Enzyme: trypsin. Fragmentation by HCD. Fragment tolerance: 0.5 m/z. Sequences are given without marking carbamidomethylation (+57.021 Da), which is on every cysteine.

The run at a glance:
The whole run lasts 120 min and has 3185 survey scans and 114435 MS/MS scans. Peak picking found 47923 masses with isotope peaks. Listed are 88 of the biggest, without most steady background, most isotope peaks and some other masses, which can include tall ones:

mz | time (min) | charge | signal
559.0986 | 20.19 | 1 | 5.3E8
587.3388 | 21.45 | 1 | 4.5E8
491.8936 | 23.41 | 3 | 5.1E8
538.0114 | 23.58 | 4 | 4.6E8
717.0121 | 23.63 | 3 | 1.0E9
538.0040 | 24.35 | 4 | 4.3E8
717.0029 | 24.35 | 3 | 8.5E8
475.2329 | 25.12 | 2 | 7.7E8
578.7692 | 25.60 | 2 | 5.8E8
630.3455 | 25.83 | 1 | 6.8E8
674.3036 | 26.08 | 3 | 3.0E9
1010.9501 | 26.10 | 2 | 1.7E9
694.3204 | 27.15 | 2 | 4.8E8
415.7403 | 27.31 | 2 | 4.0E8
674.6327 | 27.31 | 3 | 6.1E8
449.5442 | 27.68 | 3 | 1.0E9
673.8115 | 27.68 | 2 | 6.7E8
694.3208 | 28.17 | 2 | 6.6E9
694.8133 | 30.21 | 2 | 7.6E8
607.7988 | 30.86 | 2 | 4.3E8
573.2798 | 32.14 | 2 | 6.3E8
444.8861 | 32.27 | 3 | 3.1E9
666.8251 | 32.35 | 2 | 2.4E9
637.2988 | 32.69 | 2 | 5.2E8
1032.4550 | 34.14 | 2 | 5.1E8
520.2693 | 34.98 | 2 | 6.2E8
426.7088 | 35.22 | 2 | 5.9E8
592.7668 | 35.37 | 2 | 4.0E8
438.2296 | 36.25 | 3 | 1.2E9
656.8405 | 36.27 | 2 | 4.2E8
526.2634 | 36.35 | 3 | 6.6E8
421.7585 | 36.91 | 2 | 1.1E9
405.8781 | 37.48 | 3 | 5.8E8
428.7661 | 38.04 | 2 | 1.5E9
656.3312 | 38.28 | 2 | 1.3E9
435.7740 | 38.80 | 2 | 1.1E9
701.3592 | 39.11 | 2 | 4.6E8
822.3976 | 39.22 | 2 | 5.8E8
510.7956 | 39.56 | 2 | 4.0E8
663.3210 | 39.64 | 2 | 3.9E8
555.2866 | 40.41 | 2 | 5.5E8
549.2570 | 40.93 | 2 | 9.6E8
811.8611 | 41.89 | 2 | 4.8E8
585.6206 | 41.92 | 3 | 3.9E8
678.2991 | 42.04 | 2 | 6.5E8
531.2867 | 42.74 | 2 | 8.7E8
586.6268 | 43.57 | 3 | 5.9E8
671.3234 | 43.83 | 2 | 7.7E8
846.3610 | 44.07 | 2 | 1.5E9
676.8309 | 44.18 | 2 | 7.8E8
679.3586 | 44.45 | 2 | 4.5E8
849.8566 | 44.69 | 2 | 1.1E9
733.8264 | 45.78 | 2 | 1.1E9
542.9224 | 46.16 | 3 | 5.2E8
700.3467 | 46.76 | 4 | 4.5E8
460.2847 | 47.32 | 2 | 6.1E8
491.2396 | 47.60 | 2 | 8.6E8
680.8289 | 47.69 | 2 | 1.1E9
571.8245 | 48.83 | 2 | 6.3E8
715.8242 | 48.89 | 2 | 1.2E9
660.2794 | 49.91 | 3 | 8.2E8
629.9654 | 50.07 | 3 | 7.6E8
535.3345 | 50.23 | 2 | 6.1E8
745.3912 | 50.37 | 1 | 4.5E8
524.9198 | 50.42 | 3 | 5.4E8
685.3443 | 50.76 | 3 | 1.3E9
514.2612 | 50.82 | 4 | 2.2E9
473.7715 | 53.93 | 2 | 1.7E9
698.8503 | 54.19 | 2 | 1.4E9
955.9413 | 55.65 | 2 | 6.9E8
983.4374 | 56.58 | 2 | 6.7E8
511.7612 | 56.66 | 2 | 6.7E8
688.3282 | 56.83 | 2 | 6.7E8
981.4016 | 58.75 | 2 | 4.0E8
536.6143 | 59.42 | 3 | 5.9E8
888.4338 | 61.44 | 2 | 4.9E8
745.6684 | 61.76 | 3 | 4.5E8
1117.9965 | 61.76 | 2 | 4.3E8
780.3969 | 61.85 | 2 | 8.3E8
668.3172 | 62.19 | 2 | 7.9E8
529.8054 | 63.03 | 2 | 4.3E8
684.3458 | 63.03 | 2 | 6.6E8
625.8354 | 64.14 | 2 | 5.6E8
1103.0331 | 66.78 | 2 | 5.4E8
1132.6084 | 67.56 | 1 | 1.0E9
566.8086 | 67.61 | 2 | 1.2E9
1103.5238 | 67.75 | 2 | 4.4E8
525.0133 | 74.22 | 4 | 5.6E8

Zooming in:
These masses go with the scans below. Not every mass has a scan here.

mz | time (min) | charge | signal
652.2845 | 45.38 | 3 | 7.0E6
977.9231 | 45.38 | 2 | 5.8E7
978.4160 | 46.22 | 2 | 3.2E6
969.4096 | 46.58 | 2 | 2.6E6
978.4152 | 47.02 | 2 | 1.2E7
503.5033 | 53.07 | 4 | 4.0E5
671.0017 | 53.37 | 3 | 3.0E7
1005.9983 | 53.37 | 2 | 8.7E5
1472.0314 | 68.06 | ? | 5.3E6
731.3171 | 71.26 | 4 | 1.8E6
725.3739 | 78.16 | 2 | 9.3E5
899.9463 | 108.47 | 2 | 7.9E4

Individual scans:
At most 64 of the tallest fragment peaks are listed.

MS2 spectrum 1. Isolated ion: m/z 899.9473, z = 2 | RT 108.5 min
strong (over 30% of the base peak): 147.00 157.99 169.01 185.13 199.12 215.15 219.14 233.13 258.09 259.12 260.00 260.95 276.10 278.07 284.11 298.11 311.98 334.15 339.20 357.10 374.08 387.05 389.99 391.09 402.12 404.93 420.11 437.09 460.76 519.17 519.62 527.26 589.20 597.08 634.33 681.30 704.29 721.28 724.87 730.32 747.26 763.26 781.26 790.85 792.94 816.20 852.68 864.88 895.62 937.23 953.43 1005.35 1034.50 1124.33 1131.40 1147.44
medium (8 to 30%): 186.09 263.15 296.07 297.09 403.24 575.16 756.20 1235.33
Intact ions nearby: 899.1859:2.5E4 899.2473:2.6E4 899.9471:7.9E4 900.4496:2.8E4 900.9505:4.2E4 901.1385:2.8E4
Fragment assignments: 147.00 is y1 | 276.10 is y2 | 420.11 is y4 | 519.17 is y5 | 781.26 is y7 | 953.43 is y9 | 278.07 is b2 | 391.09 is b3 | 747.26 is b6 | 260.00 is b2-H2O | 634.33 is y6 or b5
Peptide call: [Carbamyl]-SFLENLVTAFDVGSEK - moderate

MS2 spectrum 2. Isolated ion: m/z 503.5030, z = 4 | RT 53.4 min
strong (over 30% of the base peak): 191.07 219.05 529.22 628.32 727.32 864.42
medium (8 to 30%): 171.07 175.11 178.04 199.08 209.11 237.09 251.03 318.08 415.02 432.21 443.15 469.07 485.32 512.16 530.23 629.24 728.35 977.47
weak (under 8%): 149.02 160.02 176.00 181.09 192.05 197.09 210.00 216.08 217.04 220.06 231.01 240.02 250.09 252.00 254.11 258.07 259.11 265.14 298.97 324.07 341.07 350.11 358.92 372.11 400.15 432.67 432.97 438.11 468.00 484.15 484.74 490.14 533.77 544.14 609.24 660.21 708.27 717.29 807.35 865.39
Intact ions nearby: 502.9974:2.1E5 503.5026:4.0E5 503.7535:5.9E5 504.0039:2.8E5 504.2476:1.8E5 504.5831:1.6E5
Fragment assignments: 175.11 is y1 | 432.21 is y3 | 529.22 is y4 | 265.14 is y4²⁺ | 628.32 is y5 | 727.32 is y6 | 864.42 is y7 | 432.67 is y7²⁺ | 977.47 is y8 | 219.05 is b2 | 512.16 is y4-NH3 | 191.07 is a2 | 318.08 is b3 or y2-NH3 | 530.23 is y4 iso1 | 629.24 is y5 iso1 | 728.35 is y6 iso1 | 865.39 is y7 iso1
Peptide call: AFVPTCTEQIHVVPPCR - very strong

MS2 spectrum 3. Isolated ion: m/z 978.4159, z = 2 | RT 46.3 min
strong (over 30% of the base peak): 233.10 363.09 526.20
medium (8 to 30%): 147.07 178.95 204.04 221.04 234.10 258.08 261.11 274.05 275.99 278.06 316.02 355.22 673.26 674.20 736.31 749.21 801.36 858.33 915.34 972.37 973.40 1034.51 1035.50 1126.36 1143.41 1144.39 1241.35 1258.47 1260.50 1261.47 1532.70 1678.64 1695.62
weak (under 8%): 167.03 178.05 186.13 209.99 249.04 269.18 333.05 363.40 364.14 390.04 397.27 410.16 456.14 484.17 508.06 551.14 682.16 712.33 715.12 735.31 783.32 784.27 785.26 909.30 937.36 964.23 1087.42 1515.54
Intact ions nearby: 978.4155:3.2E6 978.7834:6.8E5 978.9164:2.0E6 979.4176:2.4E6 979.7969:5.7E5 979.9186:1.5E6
Fragment assignments: 147.07 is y1 | 275.99 is y2 | 363.09 is y3 | 526.20 is y4 | 673.26 is y5 | 801.36 is y6 | 915.34 is y7 | 972.37 is y8 | 1087.42 is y9 | 1144.39 is y10 | 1258.47 is y11 | 1532.70 is y14 | 1695.62 is y15 | 261.11 is b2 | 258.08 is y2-H2O | 783.32 is y6-H2O | 1126.36 is y10-H2O | 1515.54 is y14-NH3 | 1678.64 is y15-NH3 | 233.10 is a2 | 674.20 is y5 iso1 | 973.40 is y8 iso1
Peptide call: FIYGGCNGN[Deamidated]GNQFYSEK - strong / FIYGGCNGNGN[Deamidated]QFYSEK - very weak

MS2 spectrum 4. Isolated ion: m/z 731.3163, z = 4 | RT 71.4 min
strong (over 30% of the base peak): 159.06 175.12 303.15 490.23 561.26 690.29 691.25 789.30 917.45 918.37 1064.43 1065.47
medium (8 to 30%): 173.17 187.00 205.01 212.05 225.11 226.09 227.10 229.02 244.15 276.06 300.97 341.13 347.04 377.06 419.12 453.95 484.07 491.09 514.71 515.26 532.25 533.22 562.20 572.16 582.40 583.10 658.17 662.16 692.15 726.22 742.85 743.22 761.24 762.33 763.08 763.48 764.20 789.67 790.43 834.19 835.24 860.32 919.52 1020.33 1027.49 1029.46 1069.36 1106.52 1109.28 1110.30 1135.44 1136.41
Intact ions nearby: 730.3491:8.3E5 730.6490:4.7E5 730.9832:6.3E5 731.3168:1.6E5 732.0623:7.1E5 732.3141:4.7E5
Fragment assignments: none
Peptide call: no confident match

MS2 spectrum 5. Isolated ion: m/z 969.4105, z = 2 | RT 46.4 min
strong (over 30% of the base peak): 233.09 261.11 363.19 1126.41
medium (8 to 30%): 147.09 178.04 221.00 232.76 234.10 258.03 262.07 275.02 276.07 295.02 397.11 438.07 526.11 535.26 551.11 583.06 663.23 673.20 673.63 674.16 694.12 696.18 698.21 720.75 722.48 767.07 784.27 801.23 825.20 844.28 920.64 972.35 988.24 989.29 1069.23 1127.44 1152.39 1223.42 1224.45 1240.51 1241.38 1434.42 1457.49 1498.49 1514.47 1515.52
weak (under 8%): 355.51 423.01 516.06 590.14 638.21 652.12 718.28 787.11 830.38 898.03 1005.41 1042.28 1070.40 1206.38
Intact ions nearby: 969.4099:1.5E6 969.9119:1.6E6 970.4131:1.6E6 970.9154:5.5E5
Compared with scan 3, this peptide measures about 18.01 Da lighter. The peaks in common include scan 3's b2, y1, y2, y3, y4, y5, y6 and y8. Shifted by that mass: that scan's y10 to 1126.41, y11 to 1240.51, y14 to 1514.47.
Fragment assignments: 147.09 is y1 | 276.07 is y2 | 363.19 is y3 | 526.11 is y4 | 673.20 is y5 | 801.23 is y6 | 972.35 is y8 | 535.26 is y9²⁺ | 1126.41 is y10 | 1240.51 is y11 | 1457.49 is y13 | 1514.47 is y14 | 261.11 is b2 | 698.21 is b6 | 258.03 is y2-H2O | 1223.42 is y11-NH3 | 830.38 is y15-H2O²⁺ | 1005.41 is b10-H2O | 233.09 is a2 | 784.27 is a7 or y6-NH3 | 1127.44 is y10 iso1 | 1224.45 is y11-NH3 iso1 | 1241.38 is y11 iso1 | 1515.52 is y14 iso1
Peptide call: FIYGGCNGN[Ammonia-loss]GNQFYSEK - weak / FIYGGCNGNGN[Ammonia-loss]QFYSEK - very weak / FIYGGCNGNGNQ[Ammonia-loss]FYSEK - very weak

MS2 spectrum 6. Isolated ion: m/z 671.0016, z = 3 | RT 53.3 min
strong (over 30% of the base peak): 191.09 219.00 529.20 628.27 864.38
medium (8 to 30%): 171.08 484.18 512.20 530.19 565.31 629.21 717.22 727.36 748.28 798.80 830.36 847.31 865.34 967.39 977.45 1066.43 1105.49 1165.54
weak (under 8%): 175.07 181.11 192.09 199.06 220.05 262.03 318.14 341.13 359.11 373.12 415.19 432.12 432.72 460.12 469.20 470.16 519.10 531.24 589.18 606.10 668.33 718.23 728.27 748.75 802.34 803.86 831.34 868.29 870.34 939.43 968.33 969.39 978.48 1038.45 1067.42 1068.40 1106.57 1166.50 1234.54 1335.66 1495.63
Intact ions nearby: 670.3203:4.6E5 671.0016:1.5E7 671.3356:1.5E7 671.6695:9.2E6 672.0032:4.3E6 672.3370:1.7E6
The same neutral mass as scan 2, in a different charge state and at about the same time. Shared peaks include that scan's y1, y3, y4, y5, y6, y7, y7²⁺ and y8.
Fragment assignments: 175.07 is y1 | 432.12 is y3 | 529.20 is y4 | 628.27 is y5 | 727.36 is y6 | 864.38 is y7 | 432.72 is y7²⁺ | 977.45 is y8 | 1105.49 is y9 | 1234.54 is y10 | 1335.66 is y11 | 668.33 is y11²⁺ | 1495.63 is y12 | 748.28 is y12²⁺ | 798.80 is y13²⁺ | 219.00 is b2 | 318.14 is b3 | 415.19 is b4 | 512.20 is y4-NH3 | 191.09 is a2 | 565.31 is b10-H2O²⁺ or y14³⁺ | 830.36 is b15-NH3²⁺ or b15-H2O²⁺ | 847.31 is y14²⁺ or y7-NH3 | 530.19 is y4 iso1 | 629.21 is y5 iso1 | 728.27 is y6 iso1 | 865.34 is y7 iso1 | 978.48 is y8 iso1 | 1106.57 is y9 iso1
Peptide call: AFVPTCTEQIHVVPPCR - very strong

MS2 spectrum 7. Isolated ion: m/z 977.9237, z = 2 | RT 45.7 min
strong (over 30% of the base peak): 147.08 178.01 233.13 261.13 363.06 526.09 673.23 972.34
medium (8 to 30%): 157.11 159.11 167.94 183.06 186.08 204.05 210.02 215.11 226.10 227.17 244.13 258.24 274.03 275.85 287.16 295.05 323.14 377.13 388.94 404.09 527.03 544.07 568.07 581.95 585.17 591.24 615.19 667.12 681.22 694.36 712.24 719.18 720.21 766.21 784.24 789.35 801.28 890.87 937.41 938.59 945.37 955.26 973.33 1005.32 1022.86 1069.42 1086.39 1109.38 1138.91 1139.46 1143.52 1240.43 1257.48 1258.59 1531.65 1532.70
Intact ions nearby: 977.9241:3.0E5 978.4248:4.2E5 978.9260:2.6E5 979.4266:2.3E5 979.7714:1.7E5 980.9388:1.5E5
Relative to scan 3, this peptide measures about 0.98 Da lighter. Recurring here: scan 3's b2, y1, y3, y4, y5, y6 and y8.
Fragment assignments: 147.08 is y1 | 363.06 is y3 | 526.09 is y4 | 673.23 is y5 | 801.28 is y6 | 972.34 is y8 | 1086.39 is y9 | 1143.52 is y10 | 1257.48 is y11 | 1531.65 is y14 | 766.21 is y14²⁺ | 261.13 is b2 | 1069.42 is y9-NH3 | 1240.43 is y11-NH3 | 233.13 is a2 | 784.24 is a7 or y6-NH3 | 527.03 is y4 iso1 | 973.33 is y8 iso1 | 1258.59 is y11 iso1 | 1532.70 is y14 iso1
Peptide call: FIYGGCNGNGNQFYSEK - very strong

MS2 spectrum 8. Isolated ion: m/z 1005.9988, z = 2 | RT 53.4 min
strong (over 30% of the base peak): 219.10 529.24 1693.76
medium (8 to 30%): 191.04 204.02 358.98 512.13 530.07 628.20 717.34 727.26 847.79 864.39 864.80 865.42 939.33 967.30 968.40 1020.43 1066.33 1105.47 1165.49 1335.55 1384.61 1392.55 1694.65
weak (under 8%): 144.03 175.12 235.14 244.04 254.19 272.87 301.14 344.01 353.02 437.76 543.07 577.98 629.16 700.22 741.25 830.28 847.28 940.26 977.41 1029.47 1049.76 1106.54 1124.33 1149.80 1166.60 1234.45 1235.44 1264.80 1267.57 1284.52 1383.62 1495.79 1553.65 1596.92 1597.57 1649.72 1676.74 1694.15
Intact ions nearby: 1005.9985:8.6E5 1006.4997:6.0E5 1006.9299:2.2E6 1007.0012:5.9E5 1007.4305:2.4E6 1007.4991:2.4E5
The same neutral mass as scan 6, at another charge and at about the same time. The peaks in common include that scan's y5, y6, y7, y8, y9, y10, y11 and y12.
Fragment assignments: 175.12 is y1 | 529.24 is y4 | 628.20 is y5 | 727.26 is y6 | 864.39 is y7 | 977.41 is y8 | 1105.47 is y9 | 1234.45 is y10 | 1335.55 is y11 | 1495.79 is y12 | 1693.76 is y14 | 847.79 is y14²⁺ | 219.10 is b2 | 1284.52 is b11 | 1383.62 is b12 | 512.13 is y4-NH3 | 301.14 is b3-NH3 | 1267.57 is b11-NH3 | 191.04 is a2 | 530.07 is y4 iso1 | 629.16 is y5 iso1 | 1106.54 is y9 iso1 | 1235.44 is y10 iso1
Peptide call: AFVPTCTEQIHVVPPCR - very strong

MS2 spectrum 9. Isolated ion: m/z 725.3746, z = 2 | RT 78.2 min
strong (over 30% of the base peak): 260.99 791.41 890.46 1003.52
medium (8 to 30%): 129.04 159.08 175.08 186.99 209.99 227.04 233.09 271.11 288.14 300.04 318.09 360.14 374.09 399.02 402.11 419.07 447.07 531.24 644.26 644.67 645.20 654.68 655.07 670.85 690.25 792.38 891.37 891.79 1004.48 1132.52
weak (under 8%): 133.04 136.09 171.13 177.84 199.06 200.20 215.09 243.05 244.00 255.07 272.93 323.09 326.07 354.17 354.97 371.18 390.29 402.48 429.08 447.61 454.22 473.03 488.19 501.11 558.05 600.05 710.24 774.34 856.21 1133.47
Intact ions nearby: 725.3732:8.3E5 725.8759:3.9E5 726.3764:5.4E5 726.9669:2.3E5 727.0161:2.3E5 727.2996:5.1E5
Fragment assignments: 175.08 is y1 | 288.14 is y2 | 402.11 is y3 | 531.24 is y4 | 644.26 is y5 | 791.41 is y6 | 890.46 is y7 | 1003.52 is y8 | 1132.52 is y9 | 186.99 is b2 | 318.09 is b3 | 447.07 is b4 | 271.11 is y2-NH3 | 774.34 is y6-NH3 | 300.04 is b3-H2O | 429.08 is b4-H2O | 159.08 is a2 | 419.07 is a4 | 792.38 is y6 iso1 | 891.37 is y7 iso1 | 1004.48 is y8 iso1 | 1133.47 is y9 iso1
Peptide call: GEMEIVFLENLR - very strong

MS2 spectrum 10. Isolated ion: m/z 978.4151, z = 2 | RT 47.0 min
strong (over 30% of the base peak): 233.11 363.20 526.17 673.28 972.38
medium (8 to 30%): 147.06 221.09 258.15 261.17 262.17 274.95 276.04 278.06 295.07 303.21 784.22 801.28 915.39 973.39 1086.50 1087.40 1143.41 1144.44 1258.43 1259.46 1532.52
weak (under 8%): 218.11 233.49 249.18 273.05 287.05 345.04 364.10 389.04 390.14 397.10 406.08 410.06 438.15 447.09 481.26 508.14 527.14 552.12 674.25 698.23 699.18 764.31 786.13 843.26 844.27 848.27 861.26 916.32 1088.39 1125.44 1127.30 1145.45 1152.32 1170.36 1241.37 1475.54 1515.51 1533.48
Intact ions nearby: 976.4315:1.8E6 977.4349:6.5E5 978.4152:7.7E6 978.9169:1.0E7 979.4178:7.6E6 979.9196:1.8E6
The same precursor as scan 3. The peaks in common include scan 3's y5, y6, y7, y8, y9, y10, y11 and y14.
Fragment assignments: 147.06 is y1 | 276.04 is y2 | 363.20 is y3 | 526.17 is y4 | 673.28 is y5 | 801.28 is y6 | 915.39 is y7 | 972.38 is y8 | 1087.40 is y9 | 1144.44 is y10 | 1258.43 is y11 | 1475.54 is y13 | 1532.52 is y14 | 848.27 is y15²⁺ | 261.17 is b2 | 481.26 is b4 | 698.23 is b6 | 258.15 is y2-H2O | 345.04 is y3-H2O | 508.14 is y4-H2O | 1241.37 is y11-NH3 | 1515.51 is y14-NH3 | 406.08 is b3-H2O | 233.11 is a2 | 784.22 is a7 or y6-NH3 | 364.10 is y3 iso1 | 527.14 is y4 iso1 | 674.25 is y5 iso1 | 916.32 is y7 iso1 | 973.39 is y8 iso1 | 1088.39 is y9 iso1 | 1145.45 is y10 iso1 | 1259.46 is y11 iso1 | 1533.48 is y14 iso1
Peptide call: FIYGGCNGN[Deamidated]GNQFYSEK - weak / FIYGGCN[Deamidated]GNGNQFYSEK - very weak / FIYGGCNGNGN[Deamidated]QFYSEK - very weak

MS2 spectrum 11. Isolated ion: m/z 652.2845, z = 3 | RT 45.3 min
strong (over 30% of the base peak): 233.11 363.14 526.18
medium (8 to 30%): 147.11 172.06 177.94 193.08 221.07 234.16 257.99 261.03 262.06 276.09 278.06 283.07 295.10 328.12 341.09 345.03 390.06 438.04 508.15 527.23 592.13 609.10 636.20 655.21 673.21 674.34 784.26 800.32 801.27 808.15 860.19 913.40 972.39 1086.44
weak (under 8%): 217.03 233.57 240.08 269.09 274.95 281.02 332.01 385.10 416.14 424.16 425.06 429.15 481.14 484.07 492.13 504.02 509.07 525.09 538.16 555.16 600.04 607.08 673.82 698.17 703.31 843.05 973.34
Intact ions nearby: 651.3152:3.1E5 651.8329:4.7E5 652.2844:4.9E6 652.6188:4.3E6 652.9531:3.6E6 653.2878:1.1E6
The same neutral mass as scan 7, in a different charge state and at about the same time. The peaks in common include scan 7's b2, y1, y3, y4, y5, y6, y8 and y9.
Fragment assignments: 147.11 is y1 | 276.09 is y2 | 363.14 is y3 | 526.18 is y4 | 673.21 is y5 | 801.27 is y6 | 972.39 is y8 | 1086.44 is y9 | 261.03 is b2 | 424.16 is b3 | 481.14 is b4 | 538.16 is b5 | 698.17 is b6 | 492.13 is b9²⁺ | 257.99 is y2-H2O | 345.03 is y3-H2O | 508.15 is y4-H2O | 655.21 is y5-H2O | 233.11 is a2 | 784.26 is y6-NH3 or a7 | 527.23 is y4 iso1 | 973.34 is y8 iso1
Peptide call: FIYGGCNGNGNQFYSEK - very strong

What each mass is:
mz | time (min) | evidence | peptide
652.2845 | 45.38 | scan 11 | FIYGGCNGNGNQFYSEK
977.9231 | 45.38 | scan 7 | FIYGGCNGNGNQFYSEK
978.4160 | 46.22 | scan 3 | FIYGGCNGN[Deamidated]GNQFYSEK (site uncertain)
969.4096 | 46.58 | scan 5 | FIYGGCNGN[Ammonia-loss]GNQFYSEK (uncertain)
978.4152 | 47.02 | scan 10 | FIYGGCNGN[Deamidated]GNQFYSEK (site uncertain)
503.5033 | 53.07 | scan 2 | AFVPTCTEQIHVVPPCR
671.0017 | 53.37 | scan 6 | AFVPTCTEQIHVVPPCR
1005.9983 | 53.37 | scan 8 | AFVPTCTEQIHVVPPCR
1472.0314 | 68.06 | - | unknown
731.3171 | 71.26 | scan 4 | unknown
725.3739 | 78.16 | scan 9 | GEMEIVFLENLR
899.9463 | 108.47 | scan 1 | [Carbamyl]-SFLENLVTAFDVGSEK (uncertain)